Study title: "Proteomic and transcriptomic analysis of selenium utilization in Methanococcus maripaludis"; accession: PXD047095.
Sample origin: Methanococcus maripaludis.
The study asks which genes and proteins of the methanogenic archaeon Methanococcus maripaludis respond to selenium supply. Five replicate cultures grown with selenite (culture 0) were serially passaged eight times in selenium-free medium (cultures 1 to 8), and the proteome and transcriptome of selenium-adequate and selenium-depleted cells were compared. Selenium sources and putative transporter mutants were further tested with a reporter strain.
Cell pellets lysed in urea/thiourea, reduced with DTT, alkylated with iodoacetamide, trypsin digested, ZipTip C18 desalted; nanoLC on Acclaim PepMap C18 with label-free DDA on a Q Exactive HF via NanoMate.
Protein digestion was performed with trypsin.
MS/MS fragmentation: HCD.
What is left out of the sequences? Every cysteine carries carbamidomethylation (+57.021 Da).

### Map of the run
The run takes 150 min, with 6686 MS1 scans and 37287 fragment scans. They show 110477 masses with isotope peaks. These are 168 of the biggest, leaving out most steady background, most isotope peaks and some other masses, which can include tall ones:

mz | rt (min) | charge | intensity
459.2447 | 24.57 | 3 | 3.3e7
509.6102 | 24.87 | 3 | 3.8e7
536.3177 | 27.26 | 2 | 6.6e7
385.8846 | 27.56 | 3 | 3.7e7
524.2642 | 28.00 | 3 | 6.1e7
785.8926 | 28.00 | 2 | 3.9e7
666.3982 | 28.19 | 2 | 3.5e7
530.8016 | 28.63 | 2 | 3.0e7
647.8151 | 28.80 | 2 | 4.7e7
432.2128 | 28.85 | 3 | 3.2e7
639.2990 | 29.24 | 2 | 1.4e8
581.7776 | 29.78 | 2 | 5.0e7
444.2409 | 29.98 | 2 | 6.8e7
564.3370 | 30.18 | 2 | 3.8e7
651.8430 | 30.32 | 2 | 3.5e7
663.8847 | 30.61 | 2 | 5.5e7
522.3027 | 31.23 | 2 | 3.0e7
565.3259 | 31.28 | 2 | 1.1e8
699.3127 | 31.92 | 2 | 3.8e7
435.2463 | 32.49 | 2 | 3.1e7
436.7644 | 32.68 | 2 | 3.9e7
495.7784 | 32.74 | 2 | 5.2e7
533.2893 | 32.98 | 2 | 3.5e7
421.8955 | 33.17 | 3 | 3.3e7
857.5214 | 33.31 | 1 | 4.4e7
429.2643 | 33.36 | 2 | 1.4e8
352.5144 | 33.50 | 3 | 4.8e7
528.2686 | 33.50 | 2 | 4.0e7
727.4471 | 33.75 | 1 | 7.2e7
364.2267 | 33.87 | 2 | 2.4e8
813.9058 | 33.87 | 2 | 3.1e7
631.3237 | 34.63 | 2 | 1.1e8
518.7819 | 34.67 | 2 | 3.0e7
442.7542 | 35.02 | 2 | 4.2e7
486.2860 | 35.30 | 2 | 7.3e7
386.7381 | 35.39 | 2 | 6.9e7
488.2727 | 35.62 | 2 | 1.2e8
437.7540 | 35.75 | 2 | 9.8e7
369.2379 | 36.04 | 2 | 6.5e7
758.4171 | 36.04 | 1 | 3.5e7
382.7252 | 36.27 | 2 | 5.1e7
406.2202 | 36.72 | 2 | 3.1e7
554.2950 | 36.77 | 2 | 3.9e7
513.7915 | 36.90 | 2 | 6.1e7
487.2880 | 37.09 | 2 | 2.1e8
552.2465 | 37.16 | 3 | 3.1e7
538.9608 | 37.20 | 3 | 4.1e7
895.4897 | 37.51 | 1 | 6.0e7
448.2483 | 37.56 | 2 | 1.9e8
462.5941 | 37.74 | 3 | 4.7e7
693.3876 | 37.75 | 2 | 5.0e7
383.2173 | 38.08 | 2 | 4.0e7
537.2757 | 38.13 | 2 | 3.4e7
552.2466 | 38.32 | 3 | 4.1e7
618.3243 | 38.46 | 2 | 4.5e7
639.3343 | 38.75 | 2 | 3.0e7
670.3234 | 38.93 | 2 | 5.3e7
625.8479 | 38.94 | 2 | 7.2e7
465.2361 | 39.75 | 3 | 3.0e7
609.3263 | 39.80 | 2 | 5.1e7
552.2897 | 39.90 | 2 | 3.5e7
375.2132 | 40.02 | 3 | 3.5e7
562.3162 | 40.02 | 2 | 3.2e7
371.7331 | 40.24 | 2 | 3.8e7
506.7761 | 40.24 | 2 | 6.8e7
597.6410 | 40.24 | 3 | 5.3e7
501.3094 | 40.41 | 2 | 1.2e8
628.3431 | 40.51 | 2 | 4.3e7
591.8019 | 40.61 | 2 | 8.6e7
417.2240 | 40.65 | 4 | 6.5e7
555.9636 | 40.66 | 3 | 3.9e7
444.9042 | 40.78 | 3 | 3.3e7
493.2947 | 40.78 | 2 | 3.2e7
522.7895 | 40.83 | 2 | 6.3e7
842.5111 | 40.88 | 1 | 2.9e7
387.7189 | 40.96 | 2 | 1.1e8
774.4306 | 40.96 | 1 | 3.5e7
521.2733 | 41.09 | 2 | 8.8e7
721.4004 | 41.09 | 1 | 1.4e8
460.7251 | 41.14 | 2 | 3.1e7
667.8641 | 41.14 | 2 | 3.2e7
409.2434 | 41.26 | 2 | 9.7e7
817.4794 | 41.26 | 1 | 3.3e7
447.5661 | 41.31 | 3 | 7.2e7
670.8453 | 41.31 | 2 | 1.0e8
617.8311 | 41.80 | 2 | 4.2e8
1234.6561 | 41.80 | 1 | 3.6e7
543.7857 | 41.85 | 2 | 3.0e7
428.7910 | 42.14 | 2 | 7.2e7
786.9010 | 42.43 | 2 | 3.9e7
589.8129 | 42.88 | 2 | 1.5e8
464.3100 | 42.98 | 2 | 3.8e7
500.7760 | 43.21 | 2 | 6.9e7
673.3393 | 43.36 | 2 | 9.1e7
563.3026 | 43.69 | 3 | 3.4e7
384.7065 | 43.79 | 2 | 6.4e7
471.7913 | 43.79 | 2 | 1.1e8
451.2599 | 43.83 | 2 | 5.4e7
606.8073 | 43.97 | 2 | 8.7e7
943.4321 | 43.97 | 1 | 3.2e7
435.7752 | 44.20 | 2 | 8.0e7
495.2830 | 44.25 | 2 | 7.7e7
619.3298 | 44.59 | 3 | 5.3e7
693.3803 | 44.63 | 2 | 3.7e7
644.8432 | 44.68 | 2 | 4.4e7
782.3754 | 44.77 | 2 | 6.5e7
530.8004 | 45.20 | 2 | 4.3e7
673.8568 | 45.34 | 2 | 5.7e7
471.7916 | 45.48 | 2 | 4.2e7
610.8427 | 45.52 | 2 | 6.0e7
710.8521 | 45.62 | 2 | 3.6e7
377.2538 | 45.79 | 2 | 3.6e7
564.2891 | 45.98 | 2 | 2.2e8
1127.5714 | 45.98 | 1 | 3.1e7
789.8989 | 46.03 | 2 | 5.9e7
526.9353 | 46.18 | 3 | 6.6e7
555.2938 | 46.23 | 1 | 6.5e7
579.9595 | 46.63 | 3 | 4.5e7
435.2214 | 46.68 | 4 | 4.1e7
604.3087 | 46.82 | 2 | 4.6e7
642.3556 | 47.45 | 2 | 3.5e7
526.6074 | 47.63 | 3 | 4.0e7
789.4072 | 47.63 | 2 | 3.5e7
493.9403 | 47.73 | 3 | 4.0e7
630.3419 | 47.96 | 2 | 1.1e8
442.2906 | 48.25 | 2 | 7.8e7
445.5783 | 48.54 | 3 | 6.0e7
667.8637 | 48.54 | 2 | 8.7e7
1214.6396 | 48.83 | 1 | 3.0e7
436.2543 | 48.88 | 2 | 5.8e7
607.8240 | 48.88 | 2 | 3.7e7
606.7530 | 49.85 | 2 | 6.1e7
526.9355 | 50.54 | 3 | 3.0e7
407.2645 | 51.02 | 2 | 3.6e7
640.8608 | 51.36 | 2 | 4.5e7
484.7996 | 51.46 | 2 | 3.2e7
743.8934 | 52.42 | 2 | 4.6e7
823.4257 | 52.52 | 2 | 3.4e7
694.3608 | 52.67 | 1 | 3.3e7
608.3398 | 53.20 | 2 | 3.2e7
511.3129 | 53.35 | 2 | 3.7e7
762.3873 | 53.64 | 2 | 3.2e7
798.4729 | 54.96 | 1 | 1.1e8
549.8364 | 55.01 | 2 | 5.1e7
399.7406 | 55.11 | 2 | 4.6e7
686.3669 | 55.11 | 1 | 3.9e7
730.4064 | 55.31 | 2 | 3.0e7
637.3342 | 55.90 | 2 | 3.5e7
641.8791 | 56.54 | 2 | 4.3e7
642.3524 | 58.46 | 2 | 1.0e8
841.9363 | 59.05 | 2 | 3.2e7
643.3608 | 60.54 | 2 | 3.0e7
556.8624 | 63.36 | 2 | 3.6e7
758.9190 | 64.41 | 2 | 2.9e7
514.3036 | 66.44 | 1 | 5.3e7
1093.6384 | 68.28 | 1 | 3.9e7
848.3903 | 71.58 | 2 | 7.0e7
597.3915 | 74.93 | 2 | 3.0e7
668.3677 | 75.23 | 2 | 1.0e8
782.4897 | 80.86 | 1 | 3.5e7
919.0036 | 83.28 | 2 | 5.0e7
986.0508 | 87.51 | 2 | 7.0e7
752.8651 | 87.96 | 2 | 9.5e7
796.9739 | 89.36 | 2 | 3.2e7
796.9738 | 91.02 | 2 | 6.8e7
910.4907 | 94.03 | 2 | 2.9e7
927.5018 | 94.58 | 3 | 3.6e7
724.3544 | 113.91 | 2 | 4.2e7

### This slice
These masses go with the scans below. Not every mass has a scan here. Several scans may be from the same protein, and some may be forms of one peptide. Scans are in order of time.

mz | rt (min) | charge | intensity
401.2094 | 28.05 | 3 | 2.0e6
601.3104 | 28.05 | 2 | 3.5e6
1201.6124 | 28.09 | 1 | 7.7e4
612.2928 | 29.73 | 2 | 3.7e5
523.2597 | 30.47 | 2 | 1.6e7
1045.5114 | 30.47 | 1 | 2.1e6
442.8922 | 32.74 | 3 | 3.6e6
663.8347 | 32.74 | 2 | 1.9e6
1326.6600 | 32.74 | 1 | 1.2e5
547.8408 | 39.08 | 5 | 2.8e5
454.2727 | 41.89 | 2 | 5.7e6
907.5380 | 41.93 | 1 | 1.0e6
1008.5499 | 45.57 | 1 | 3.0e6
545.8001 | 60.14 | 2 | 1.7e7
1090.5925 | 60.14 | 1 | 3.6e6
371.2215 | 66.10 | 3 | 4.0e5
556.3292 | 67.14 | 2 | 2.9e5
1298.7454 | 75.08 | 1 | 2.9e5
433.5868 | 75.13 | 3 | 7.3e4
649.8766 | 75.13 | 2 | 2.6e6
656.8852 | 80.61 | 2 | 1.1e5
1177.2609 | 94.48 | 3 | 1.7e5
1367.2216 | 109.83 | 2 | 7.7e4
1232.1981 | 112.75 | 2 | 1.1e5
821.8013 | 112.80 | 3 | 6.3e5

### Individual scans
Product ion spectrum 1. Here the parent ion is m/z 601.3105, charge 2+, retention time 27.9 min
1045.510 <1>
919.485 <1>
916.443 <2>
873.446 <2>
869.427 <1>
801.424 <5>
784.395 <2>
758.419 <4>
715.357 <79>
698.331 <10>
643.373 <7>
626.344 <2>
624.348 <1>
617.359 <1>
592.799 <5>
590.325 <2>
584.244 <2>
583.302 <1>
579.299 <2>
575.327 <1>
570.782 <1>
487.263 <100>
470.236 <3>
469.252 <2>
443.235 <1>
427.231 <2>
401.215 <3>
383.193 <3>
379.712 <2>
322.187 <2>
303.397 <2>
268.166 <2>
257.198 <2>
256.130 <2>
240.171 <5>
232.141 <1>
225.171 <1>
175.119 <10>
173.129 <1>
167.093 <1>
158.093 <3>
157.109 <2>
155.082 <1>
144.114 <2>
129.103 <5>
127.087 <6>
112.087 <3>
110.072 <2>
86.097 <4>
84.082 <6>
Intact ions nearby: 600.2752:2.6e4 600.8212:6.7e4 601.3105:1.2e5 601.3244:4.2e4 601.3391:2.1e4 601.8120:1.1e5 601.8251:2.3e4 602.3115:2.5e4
Proposed sequence: RICVADPGTGR
Certainty: 95%
Next best: -
Protein: CBS domain-containing protein (HNP85_000962, A0A7J9RXS4)
Matched peaks:
m/z 86.097: L/I immonium
m/z 112.087: R-NH3 immonium
m/z 127.087: PG-CO internal
m/z 155.082: PG internal
m/z 157.109: y1-H2O
m/z 158.093: y1-NH3
m/z 175.119: y1
m/z 232.141: y2
m/z 256.130: PGT internal
m/z 383.193: VADP internal
m/z 469.252: y5-H2O
m/z 470.236: y5-NH3
m/z 487.263: y5
m/z 583.302: b5-NH3
m/z 592.799: parent-NH3^2+
m/z 698.331: b6-NH3
m/z 715.357: b6
m/z 869.427: b8
m/z 1045.510: y10

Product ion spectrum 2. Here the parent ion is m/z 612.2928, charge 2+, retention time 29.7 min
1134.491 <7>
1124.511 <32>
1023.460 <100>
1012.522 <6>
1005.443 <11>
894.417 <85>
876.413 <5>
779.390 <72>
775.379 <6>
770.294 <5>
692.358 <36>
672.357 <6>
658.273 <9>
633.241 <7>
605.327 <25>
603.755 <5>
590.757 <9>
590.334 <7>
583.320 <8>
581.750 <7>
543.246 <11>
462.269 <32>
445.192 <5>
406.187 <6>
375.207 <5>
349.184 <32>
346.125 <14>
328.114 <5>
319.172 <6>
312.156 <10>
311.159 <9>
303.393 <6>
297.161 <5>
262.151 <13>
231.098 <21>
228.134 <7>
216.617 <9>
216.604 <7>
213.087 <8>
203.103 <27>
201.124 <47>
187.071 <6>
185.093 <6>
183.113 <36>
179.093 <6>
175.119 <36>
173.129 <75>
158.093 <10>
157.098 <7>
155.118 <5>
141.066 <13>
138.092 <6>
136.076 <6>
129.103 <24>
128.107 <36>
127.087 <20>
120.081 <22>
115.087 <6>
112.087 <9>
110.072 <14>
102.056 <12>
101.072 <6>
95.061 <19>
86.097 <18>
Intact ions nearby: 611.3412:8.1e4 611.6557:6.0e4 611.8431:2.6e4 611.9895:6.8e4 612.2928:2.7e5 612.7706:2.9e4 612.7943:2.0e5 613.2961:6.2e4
Proposed sequence: VTEDSSE(+14.02)LSSR
Certainty: 90%
Next best: -
Protein: P-loop NTPase (minD_4, A0A2L1C8U8)
Matched peaks:
m/z 86.097: L/I immonium
m/z 102.056: E immonium
m/z 112.087: R-NH3 immonium
m/z 158.093: y1-NH3
m/z 173.129: a2
m/z 175.119: y1
m/z 183.113: b2-H2O
m/z 201.124: b2
m/z 203.103: TE-CO internal
m/z 213.087: TE-H2O internal
m/z 231.098: TE internal
m/z 262.151: y2
m/z 312.156: b3-H2O
m/z 328.114: TED-H2O internal
m/z 346.125: TED internal
m/z 349.184: y3
m/z 445.192: b4
m/z 462.269: y4
m/z 605.327: y5
m/z 692.358: y6
m/z 779.390: y7
m/z 876.413: y8-H2O
m/z 894.417: y8
m/z 1005.443: y9-H2O
m/z 1023.460: y9
m/z 1124.511: y10

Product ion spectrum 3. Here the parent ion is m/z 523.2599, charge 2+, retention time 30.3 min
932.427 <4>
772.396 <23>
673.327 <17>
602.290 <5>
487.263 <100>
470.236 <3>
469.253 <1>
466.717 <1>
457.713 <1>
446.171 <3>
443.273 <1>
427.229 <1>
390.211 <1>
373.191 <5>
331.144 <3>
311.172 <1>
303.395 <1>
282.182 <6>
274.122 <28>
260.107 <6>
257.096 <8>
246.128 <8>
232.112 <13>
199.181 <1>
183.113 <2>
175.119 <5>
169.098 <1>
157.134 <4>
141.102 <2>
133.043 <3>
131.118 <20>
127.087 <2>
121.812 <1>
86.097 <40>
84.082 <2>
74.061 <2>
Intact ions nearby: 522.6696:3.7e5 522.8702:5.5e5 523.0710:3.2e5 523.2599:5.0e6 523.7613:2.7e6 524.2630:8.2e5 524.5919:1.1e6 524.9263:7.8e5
Proposed sequence: ICVADPGTGR
Certainty: 99%
Next best: -
Protein: CBS domain-containing protein (HNP85_000962, A0A7J9RXS4)
Matched peaks:
m/z 74.061: T immonium
m/z 86.097: L/I immonium
m/z 133.043: C(cam) immonium
m/z 175.119: y1
m/z 232.112: CV-CO internal
m/z 246.128: a2
m/z 260.107: CV internal
m/z 274.122: b2
m/z 331.144: CVA internal
m/z 373.191: b3
m/z 390.211: y4
m/z 446.171: CVAD internal
m/z 457.713: y9-H2O^2+
m/z 466.717: y9^2+
m/z 469.253: y5-H2O
m/z 470.236: y5-NH3
m/z 487.263: y5
m/z 602.290: y6
m/z 673.327: y7
m/z 772.396: y8
m/z 932.427: y9

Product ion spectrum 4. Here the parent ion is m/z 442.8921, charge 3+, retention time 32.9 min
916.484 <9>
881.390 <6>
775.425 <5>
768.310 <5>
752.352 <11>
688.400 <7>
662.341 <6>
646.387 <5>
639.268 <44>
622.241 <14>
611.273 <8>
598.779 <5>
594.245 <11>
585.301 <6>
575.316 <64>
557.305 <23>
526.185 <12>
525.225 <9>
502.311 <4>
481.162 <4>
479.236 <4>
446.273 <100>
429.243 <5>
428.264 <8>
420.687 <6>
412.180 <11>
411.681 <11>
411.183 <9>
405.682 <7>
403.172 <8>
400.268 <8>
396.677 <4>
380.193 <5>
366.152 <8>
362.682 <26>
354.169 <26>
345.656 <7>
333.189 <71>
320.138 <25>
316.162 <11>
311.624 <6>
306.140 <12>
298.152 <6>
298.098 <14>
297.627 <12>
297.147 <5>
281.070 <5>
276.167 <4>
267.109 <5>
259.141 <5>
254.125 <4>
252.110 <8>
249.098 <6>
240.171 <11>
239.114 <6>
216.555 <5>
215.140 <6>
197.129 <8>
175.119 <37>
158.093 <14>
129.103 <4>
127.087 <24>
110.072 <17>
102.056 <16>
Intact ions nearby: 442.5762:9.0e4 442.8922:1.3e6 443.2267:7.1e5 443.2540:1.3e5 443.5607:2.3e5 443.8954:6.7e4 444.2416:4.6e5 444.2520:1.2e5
Proposed sequence: ICHNNLEIGTR
Certainty: 99%
Next best: -
Protein: UPF0179 protein HNP92_000819 (HNP92_000819, A0A2L1CBE1)
Matched peaks:
m/z 102.056: E immonium
m/z 110.072: H immonium
m/z 158.093: y1-NH3
m/z 175.119: y1
m/z 252.110: HN internal
m/z 259.141: y2-NH3
m/z 276.167: y2
m/z 298.098: CH internal
m/z 311.624: b5-NH3^2+
m/z 316.162: y3-NH3
m/z 320.138: b5^2+
m/z 333.189: y3
m/z 366.152: HNN internal
m/z 411.183: b3
m/z 428.264: y4-H2O
m/z 429.243: y4-NH3
m/z 446.273: y4
m/z 479.236: HNNL internal
m/z 525.225: b4
m/z 526.185: CHNN internal
m/z 557.305: y5-H2O
m/z 575.316: y5
m/z 598.779: y10-NH3^2+
m/z 611.273: a5
m/z 622.241: b5-NH3
m/z 639.268: b5
m/z 688.400: y6
m/z 752.352: b6
m/z 881.390: b7
m/z 916.484: y8

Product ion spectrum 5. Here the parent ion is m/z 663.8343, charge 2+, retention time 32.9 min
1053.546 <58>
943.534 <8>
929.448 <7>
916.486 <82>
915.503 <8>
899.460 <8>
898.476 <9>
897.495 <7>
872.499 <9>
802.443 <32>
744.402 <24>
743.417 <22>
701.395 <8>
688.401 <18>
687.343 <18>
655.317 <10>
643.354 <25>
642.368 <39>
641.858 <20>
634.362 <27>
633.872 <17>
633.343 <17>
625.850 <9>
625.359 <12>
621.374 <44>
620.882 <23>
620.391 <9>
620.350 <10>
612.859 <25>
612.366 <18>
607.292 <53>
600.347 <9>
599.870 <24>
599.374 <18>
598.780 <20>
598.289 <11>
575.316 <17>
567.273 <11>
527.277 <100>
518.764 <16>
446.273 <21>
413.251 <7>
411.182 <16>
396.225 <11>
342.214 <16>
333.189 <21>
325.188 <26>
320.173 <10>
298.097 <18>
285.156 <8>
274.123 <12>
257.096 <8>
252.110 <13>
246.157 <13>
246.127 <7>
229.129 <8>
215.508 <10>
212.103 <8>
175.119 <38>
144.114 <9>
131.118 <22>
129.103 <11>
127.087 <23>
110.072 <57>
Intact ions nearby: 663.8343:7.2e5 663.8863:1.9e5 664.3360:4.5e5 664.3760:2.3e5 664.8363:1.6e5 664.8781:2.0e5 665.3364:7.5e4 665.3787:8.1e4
The same neutral mass as scan 4, in a different charge state and at about the same time. The peaks in common include that scan's b3, y1, y3, y4, y5, y6 and y8.
Proposed sequence: ICHNNLEIGTR
Certainty: 99%
Next best: -
Protein: UPF0179 protein HNP92_000819 (HNP92_000819, A0A2L1CBE1)
Matched peaks:
m/z 110.072: H immonium
m/z 175.119: y1
m/z 246.127: a2
m/z 252.110: HN internal
m/z 274.123: b2
m/z 298.097: CH internal
m/z 333.189: y3
m/z 411.182: b3
m/z 446.273: y4
m/z 518.764: y9-NH3^2+
m/z 527.277: y9^2+
m/z 575.316: y5
m/z 598.289: y10-H2O^2+
m/z 598.780: y10-NH3^2+
m/z 607.292: y10^2+
m/z 655.317: parent-NH3^2+
m/z 688.401: y6
m/z 802.443: y7
m/z 898.476: y8-H2O
m/z 899.460: y8-NH3
m/z 916.486: y8
m/z 1053.546: y9

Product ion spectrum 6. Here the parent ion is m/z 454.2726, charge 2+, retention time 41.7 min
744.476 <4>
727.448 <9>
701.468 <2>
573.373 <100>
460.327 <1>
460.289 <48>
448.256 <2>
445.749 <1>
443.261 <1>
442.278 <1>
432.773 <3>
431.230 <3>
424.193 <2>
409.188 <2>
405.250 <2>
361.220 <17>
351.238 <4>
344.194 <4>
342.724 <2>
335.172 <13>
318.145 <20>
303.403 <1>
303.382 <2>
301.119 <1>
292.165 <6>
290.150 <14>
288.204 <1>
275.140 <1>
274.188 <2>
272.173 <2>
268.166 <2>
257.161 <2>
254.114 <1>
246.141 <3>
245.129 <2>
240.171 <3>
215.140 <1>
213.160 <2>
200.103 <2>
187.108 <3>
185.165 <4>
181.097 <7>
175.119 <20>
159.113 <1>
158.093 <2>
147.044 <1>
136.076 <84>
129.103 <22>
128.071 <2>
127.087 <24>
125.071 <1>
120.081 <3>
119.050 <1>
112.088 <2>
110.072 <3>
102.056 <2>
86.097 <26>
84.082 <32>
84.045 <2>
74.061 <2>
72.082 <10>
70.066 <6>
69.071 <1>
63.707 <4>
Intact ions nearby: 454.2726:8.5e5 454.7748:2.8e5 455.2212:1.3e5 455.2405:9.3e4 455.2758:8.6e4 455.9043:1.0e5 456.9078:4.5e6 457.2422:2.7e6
Proposed sequence: YK(+43.01)IVSVR
Certainty: 90%
Next best: -
Protein: UPF0179 protein HNP92_000819 (HNP92_000819, A0A2L1CBE1) (or a close relative)
Matched peaks:
m/z 72.082: V immonium
m/z 86.097: L/I immonium
m/z 112.088: R-NH3 immonium
m/z 136.076: Y immonium
m/z 158.093: y1-NH3
m/z 159.113: VS-CO internal
m/z 175.119: y1
m/z 185.165: IV-CO internal
m/z 187.108: VS internal
m/z 213.160: IV internal
m/z 257.161: y2-NH3
m/z 274.188: y2
m/z 318.145: b2-NH3
m/z 335.172: b2
m/z 344.194: y3-NH3
m/z 361.220: y3
m/z 431.230: b3-NH3
m/z 442.278: y4-H2O
m/z 443.261: y4-NH3
m/z 448.256: b3
m/z 460.289: y4
m/z 573.373: y5
m/z 727.448: y6-NH3
m/z 744.476: y6

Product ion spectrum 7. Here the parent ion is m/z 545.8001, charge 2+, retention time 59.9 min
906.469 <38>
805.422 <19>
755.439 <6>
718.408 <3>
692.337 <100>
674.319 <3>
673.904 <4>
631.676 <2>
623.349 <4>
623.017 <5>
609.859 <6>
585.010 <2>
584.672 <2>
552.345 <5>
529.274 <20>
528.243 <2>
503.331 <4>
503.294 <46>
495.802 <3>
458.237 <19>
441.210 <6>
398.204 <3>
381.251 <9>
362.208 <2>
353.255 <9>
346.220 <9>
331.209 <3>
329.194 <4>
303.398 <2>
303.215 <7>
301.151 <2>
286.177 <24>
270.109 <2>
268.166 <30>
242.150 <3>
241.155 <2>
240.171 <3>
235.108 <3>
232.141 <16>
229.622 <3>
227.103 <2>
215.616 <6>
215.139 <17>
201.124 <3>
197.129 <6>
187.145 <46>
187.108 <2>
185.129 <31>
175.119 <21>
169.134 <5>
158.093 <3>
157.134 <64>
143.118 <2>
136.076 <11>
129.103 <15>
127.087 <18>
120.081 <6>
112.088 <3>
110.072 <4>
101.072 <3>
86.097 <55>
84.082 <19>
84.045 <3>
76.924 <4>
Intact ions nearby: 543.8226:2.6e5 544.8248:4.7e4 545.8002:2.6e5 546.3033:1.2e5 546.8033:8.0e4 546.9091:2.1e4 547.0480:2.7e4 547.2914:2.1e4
Proposed sequence: AITIFSPEGR
Certainty: 99%
Next best: -
Protein: Proteasome subunit alpha (psmA, Q6M0L9)
Matched peaks:
m/z 84.045: E-H2O immonium
m/z 86.097: L/I immonium
m/z 112.088: R-NH3 immonium
m/z 120.081: F immonium
m/z 157.134: a2
m/z 158.093: y1-NH3
m/z 175.119: y1
m/z 185.129: b2
m/z 187.145: IT-CO internal
m/z 197.129: IT-H2O internal
m/z 215.139: IT internal
m/z 227.103: PE internal
m/z 232.141: y2
m/z 235.108: FS internal
m/z 268.166: b3-H2O
m/z 286.177: b3
m/z 362.208: TIF internal
m/z 381.251: b4-H2O
m/z 441.210: y4-NH3
m/z 458.237: y4
m/z 528.243: y5-NH3
m/z 692.337: y6
m/z 805.422: y7
m/z 906.469: y8

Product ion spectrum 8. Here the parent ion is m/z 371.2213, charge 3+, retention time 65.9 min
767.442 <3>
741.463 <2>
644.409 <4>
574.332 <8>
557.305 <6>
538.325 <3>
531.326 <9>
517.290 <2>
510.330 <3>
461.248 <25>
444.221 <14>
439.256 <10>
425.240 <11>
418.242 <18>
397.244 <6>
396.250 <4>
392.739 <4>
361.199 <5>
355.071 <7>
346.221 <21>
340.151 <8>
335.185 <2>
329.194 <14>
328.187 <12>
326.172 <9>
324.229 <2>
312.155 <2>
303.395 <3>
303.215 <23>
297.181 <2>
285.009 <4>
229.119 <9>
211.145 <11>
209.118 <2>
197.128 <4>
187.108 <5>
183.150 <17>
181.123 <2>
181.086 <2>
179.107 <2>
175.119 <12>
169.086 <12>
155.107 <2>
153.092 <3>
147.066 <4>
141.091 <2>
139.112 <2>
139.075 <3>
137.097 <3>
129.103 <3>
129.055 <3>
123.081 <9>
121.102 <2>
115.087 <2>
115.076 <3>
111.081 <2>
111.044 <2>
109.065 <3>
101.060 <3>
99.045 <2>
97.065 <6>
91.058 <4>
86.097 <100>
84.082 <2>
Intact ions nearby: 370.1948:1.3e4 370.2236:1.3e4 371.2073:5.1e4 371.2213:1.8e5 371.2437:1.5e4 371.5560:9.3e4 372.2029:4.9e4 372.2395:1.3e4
Proposed sequence: IDVPLIDK(+43.01)R
Certainty: 90%
Next best: -
Protein: Translation initiation factor 5A (eif5a, Q6LYN8)
Matched peaks:
m/z 86.097: L/I immonium
m/z 175.119: y1
m/z 183.150: PL-CO internal
m/z 197.128: VP internal
m/z 211.145: PL internal
m/z 229.119: b2
m/z 312.155: DVP internal
m/z 324.229: PLI internal
m/z 328.187: b3
m/z 329.194: y2-NH3
m/z 346.221: y2
m/z 392.739: y6^2+
m/z 397.244: a4
m/z 425.240: b4
m/z 439.256: PLID internal
m/z 444.221: y3-NH3
m/z 461.248: y3
m/z 510.330: a5
m/z 538.325: b5
m/z 557.305: y4-NH3
m/z 574.332: y4
m/z 767.442: y6-NH3

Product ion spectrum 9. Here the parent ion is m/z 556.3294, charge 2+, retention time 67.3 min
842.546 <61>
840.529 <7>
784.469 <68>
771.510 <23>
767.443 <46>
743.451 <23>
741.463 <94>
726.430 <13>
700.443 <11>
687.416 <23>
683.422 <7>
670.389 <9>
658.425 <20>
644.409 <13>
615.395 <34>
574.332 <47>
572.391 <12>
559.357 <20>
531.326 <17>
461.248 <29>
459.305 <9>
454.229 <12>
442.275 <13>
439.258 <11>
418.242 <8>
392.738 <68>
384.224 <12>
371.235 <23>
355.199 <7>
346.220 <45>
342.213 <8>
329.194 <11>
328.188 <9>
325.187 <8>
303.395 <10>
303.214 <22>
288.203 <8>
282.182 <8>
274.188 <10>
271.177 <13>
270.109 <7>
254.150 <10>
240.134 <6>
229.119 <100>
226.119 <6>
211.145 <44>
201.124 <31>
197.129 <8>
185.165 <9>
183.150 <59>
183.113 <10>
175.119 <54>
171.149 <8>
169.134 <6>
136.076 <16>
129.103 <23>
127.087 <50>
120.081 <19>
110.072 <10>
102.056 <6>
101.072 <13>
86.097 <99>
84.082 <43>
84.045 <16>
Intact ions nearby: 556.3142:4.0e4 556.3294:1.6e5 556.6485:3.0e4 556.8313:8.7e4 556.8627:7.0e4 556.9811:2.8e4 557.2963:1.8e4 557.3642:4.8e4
The same neutral mass as scan 8, in a different charge state. The peaks in common include scan 8's b2, b3, y1, y2, y3, y4 and y6^2+.
Proposed sequence: IDVPLIDK(+43.01)R
Certainty: 90%
Next best: -
Protein: Translation initiation factor 5A (eif5a, Q6LYN8)
Matched peaks:
m/z 86.097: L/I immonium
m/z 169.134: VP-CO internal
m/z 175.119: y1
m/z 183.150: PL-CO internal
m/z 197.129: VP internal
m/z 201.124: a2
m/z 211.145: PL internal
m/z 229.119: b2
m/z 328.188: b3
m/z 329.194: y2-NH3
m/z 346.220: y2
m/z 384.224: y6-NH3^2+
m/z 392.738: y6^2+
m/z 439.258: PLID internal
m/z 442.275: y7^2+
m/z 461.248: y3
m/z 574.332: y4
m/z 670.389: y5-NH3
m/z 687.416: y5
m/z 767.443: y6-NH3
m/z 784.469: y6

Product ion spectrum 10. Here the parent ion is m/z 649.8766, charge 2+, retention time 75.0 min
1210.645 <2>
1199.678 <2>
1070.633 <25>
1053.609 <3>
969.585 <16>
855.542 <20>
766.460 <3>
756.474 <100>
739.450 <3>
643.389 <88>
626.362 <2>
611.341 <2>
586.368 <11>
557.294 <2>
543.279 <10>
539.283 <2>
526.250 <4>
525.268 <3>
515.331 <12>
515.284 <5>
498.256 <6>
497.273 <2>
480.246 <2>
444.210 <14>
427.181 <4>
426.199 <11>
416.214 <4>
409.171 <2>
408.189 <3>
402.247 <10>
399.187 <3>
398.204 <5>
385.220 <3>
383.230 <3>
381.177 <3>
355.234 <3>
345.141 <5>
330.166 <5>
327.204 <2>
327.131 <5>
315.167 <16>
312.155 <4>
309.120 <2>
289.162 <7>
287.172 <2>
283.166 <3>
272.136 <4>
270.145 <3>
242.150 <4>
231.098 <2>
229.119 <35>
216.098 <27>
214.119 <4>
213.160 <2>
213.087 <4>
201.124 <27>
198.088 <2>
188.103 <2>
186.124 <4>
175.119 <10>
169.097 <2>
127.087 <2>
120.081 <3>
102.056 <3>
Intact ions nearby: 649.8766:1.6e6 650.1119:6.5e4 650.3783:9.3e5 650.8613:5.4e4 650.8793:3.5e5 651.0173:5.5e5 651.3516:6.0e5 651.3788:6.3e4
Proposed sequence: VETNVLGAIINR
Certainty: 99%
Next best: -
Protein: P-loop NTPase (minD_4, A0A2L1C8U8)
Matched peaks:
m/z 102.056: E immonium
m/z 175.119: y1
m/z 186.124: NV-CO internal
m/z 188.103: TN-CO internal
m/z 198.088: TN-H2O internal
m/z 201.124: a2
m/z 213.087: ET-H2O internal
m/z 213.160: VL internal
m/z 214.119: NV internal
m/z 216.098: TN internal
m/z 229.119: b2
m/z 231.098: ET internal
m/z 242.150: LGA internal
m/z 272.136: y2-NH3
m/z 289.162: y2
m/z 312.155: b3-H2O
m/z 315.167: TNV internal
m/z 327.131: ETN-H2O internal
m/z 327.204: NVL internal
m/z 330.166: b3
m/z 345.141: ETN internal
m/z 355.234: LGAI internal
m/z 385.220: y3-NH3
m/z 402.247: y3
m/z 416.214: a4
m/z 426.199: b4-H2O
m/z 427.181: b4-NH3
m/z 444.210: b4
m/z 515.284: a5
m/z 515.331: y4
m/z 525.268: b5-H2O
m/z 526.250: b5-NH3
m/z 543.279: b5
m/z 586.368: y5
m/z 626.362: y6-NH3
m/z 643.389: y6
m/z 739.450: y7-NH3
m/z 756.474: y7
m/z 855.542: y8
m/z 969.585: y9
m/z 1053.609: y10-NH3
m/z 1070.633: y10
m/z 1199.678: y11

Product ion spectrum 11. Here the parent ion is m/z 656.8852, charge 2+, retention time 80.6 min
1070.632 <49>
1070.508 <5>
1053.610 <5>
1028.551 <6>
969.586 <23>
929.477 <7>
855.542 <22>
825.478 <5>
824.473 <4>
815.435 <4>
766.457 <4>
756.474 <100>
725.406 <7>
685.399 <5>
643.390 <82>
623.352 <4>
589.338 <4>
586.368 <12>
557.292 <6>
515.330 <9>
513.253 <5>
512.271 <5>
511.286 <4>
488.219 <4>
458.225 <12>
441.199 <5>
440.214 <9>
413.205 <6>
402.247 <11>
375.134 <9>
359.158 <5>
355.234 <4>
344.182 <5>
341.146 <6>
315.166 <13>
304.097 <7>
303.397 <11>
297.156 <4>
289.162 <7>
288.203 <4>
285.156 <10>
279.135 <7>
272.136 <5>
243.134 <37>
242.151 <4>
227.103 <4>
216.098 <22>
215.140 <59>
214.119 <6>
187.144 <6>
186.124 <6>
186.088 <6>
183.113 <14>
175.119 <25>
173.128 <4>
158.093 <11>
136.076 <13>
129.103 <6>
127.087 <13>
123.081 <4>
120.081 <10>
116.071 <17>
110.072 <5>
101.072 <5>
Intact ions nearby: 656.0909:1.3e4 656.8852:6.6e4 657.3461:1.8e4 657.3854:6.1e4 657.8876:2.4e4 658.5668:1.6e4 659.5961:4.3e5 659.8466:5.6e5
Relative to scan 10, the neutral mass is about 14.02 Da heavier. Recurring here: scan 10's y3, y4, y5, y6, y7, y8, y9 and y10. Shifted by that mass: that scan's b2 to 243.134, b3 to 344.182, b4 to 458.225, b5 to 557.292.
Proposed sequence: VE(+14.02)TNVLGAIINR
Certainty: 90%
Next best: -
Protein: P-loop NTPase (minD_4, A0A2L1C8U8)
Matched peaks:
m/z 158.093: y1-NH3
m/z 175.119: y1
m/z 186.124: NV-CO internal
m/z 214.119: NV internal
m/z 215.140: a2
m/z 216.098: TN internal
m/z 242.151: LGA internal
m/z 243.134: b2
m/z 272.136: y2-NH3
m/z 289.162: y2
m/z 297.156: TNV-H2O internal
m/z 315.166: TNV internal
m/z 341.146: E(+14.02)TN-H2O internal
m/z 344.182: b3
m/z 355.234: LGAI internal
m/z 359.158: E(+14.02)TN internal
m/z 402.247: y3
m/z 440.214: b4-H2O
m/z 441.199: b4-NH3
m/z 458.225: b4
m/z 515.330: y4
m/z 557.292: b5
m/z 586.368: y5
m/z 643.390: y6
m/z 756.474: y7
m/z 855.542: y8
m/z 969.586: y9
m/z 1053.610: y10-NH3
m/z 1070.632: y10

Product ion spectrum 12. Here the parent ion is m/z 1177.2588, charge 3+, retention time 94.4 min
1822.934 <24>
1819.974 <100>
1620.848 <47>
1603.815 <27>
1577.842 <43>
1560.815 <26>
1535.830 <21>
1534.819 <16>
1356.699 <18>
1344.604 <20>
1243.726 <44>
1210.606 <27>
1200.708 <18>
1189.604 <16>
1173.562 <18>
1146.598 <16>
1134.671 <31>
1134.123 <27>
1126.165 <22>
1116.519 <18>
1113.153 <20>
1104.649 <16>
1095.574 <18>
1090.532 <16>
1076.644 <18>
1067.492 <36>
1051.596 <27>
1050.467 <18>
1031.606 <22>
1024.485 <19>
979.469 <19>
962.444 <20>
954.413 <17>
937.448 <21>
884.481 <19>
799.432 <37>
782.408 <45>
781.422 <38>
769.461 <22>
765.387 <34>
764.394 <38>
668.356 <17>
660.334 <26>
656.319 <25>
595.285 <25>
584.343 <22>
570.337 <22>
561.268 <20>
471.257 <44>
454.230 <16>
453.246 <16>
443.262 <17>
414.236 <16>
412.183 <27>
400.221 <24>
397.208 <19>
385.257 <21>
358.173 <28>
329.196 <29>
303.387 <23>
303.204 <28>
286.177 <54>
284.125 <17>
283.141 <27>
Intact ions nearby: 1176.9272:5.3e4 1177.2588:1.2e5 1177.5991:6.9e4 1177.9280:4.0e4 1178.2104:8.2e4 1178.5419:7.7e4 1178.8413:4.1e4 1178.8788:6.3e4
Proposed sequence: not identified

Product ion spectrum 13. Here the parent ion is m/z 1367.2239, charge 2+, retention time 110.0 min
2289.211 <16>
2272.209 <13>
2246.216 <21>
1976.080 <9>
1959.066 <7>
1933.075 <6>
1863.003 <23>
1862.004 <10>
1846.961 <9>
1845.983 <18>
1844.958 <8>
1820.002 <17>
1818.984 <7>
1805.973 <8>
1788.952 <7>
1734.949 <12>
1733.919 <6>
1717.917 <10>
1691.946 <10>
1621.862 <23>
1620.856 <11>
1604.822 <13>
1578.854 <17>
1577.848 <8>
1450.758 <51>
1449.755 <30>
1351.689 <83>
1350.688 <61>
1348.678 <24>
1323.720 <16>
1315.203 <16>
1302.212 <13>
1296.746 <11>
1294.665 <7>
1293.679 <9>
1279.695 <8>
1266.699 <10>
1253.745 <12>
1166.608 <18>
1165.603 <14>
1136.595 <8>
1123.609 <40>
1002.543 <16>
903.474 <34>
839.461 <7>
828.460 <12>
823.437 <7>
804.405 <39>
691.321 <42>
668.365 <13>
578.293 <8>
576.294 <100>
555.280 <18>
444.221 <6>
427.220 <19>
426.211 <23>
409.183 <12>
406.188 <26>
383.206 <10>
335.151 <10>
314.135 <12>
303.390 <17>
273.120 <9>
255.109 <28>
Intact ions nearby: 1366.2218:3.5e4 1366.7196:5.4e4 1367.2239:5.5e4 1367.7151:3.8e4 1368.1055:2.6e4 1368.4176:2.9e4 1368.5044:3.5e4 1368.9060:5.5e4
Proposed sequence: MAGTKPSELGALKVGQYVVIDGIACR
Certainty: 99%
Next best: -
Protein: Translation initiation factor 5A (eif5a, Q6LYN8)
Matched peaks:
m/z 314.135: PSE internal
m/z 335.151: y2
m/z 406.188: y3
m/z 427.220: PSEL internal
m/z 555.280: PSELGA internal
m/z 576.294: y5
m/z 691.321: y6
m/z 804.405: y7
m/z 903.474: y8
m/z 1002.543: y9
m/z 1165.603: y10
m/z 1166.608: y10 iso1
m/z 1266.699: b13-H2O
m/z 1350.688: y12
m/z 1351.689: y12 iso1
m/z 1449.755: y13
m/z 1450.758: y13 iso1
m/z 1577.848: y14
m/z 1818.984: y17

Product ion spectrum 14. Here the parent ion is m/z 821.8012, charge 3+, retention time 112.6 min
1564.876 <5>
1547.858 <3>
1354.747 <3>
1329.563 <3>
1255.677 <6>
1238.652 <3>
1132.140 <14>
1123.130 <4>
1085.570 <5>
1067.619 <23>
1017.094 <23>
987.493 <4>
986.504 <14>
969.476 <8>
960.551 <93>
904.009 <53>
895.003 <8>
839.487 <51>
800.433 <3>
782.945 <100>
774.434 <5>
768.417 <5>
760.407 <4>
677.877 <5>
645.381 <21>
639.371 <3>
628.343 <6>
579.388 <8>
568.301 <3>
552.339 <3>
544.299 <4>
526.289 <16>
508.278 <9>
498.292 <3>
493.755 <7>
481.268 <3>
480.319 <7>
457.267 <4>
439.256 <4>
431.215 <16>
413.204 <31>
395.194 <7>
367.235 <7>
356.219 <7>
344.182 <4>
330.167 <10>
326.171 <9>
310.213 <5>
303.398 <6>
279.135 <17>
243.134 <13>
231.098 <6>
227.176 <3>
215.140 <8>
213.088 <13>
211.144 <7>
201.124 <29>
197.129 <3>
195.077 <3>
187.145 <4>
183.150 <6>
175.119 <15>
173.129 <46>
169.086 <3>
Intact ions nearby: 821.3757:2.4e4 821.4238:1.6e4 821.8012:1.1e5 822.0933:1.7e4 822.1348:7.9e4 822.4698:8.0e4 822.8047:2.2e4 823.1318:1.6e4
Proposed sequence: SIETILEIPIVGIVPEDTNVRR
Certainty: 99%
Next best: -
Protein: P-loop NTPase (minD_4, A0A2L1C8U8)
Matched peaks:
m/z 173.129: a2
m/z 175.119: y1
m/z 183.150: IP-CO internal
m/z 187.145: TI-CO internal
m/z 197.129: VP internal
m/z 201.124: b2
m/z 211.144: IP internal
m/z 213.088: ET-H2O internal
m/z 215.140: TI internal
m/z 227.176: IL internal
m/z 231.098: ET internal
m/z 243.134: IE internal
m/z 310.213: PIV internal
m/z 326.171: VPE internal
m/z 330.167: b3
m/z 344.182: IET internal
m/z 356.219: ILE internal
m/z 367.235: PIVG internal
m/z 413.204: b4-H2O
m/z 431.215: b4
m/z 439.256: IVPE internal
m/z 457.267: IETI internal
m/z 480.319: PIVGI internal
m/z 493.755: y8^2+
m/z 526.289: b5-H2O
m/z 544.299: b5
m/z 579.388: PIVGIV internal
m/z 628.343: y11^2+
m/z 639.371: b6-H2O
m/z 645.381: y5
m/z 677.877: y12^2+
m/z 760.407: y6
m/z 768.417: b7-H2O
m/z 774.434: y14-NH3^2+
m/z 782.945: y14^2+
m/z 839.487: y15^2+
m/z 895.003: y16-H2O^2+
m/z 904.009: y16^2+
m/z 960.551: y17^2+
m/z 969.476: y8-NH3
m/z 986.504: y8
m/z 1017.094: y18^2+
m/z 1067.619: y19^2+
m/z 1085.570: y9
m/z 1123.130: y20-H2O^2+
m/z 1132.140: y20^2+
m/z 1238.652: y11-NH3
m/z 1255.677: y11
m/z 1354.747: y12
m/z 1547.858: y14-NH3
m/z 1564.876: y14

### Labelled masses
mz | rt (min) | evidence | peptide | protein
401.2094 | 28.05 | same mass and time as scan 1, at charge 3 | RICVADPGTGR | CBS domain-containing protein (A0A7J9RXS4)
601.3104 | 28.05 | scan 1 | RICVADPGTGR | CBS domain-containing protein (A0A7J9RXS4)
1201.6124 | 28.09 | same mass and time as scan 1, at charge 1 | RICVADPGTGR | CBS domain-containing protein (A0A7J9RXS4)
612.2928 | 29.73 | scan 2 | VTEDSSE(+14.02)LSSR | P-loop NTPase (A0A2L1C8U8)
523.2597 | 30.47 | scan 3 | ICVADPGTGR | CBS domain-containing protein (A0A7J9RXS4)
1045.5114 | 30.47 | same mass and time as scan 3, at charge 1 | ICVADPGTGR | CBS domain-containing protein (A0A7J9RXS4)
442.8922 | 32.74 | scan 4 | ICHNNLEIGTR | UPF0179 protein HNP92_000819 (A0A2L1CBE1)
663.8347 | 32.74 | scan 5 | ICHNNLEIGTR | UPF0179 protein HNP92_000819 (A0A2L1CBE1)
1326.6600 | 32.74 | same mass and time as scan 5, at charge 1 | ICHNNLEIGTR | UPF0179 protein HNP92_000819 (A0A2L1CBE1)
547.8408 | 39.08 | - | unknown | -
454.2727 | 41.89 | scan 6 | YK(+43.01)IVSVR | UPF0179 protein HNP92_000819 (A0A2L1CBE1) (or a close relative)
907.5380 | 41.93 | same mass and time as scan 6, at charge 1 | YK(+43.01)IVSVR | UPF0179 protein HNP92_000819 (A0A2L1CBE1) (or a close relative)
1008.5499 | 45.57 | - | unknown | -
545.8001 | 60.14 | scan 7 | AITIFSPEGR | psmA
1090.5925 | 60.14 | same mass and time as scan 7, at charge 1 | AITIFSPEGR | psmA
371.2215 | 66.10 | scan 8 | IDVPLIDK(+43.01)R | eif5a
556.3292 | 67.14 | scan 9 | IDVPLIDK(+43.01)R | eif5a
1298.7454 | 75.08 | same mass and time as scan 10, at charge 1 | VETNVLGAIINR | P-loop NTPase (A0A2L1C8U8)
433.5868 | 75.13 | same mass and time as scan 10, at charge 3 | VETNVLGAIINR | P-loop NTPase (A0A2L1C8U8)
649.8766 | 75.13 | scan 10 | VETNVLGAIINR | P-loop NTPase (A0A2L1C8U8)
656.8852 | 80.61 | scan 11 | VE(+14.02)TNVLGAIINR | P-loop NTPase (A0A2L1C8U8)
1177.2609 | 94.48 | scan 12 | unknown | -
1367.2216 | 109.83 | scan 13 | MAGTKPSELGALKVGQYVVIDGIACR | eif5a
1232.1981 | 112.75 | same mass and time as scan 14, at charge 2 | SIETILEIPIVGIVPEDTNVRR | P-loop NTPase (A0A2L1C8U8)
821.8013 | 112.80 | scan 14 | SIETILEIPIVGIVPEDTNVRR | P-loop NTPase (A0A2L1C8U8)

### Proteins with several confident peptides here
- Scans 1 and 3: 2 peptides of CBS domain-containing protein (HNP85_000962, A0A7J9RXS4). These scans cover residues 35-45 of its 279 residues.
- Scans 2, 10, 11 and 14: 3 peptides of P-loop NTPase (minD_4, A0A2L1C8U8). These scans cover residues 160-204 of its 261 residues.
- Scans 4, 5 and 6: 2 peptides of UPF0179 protein HNP92_000819 (HNP92_000819, A0A2L1CBE1). These scans cover residues 35-52 of its 145 residues. 1 of the peptides could also come from a close relative.
- Scans 8, 9 and 13: 2 peptides of Translation initiation factor 5A (eif5a, Q6LYN8). These scans cover residues 1-26 and 66-74 of its 131 residues.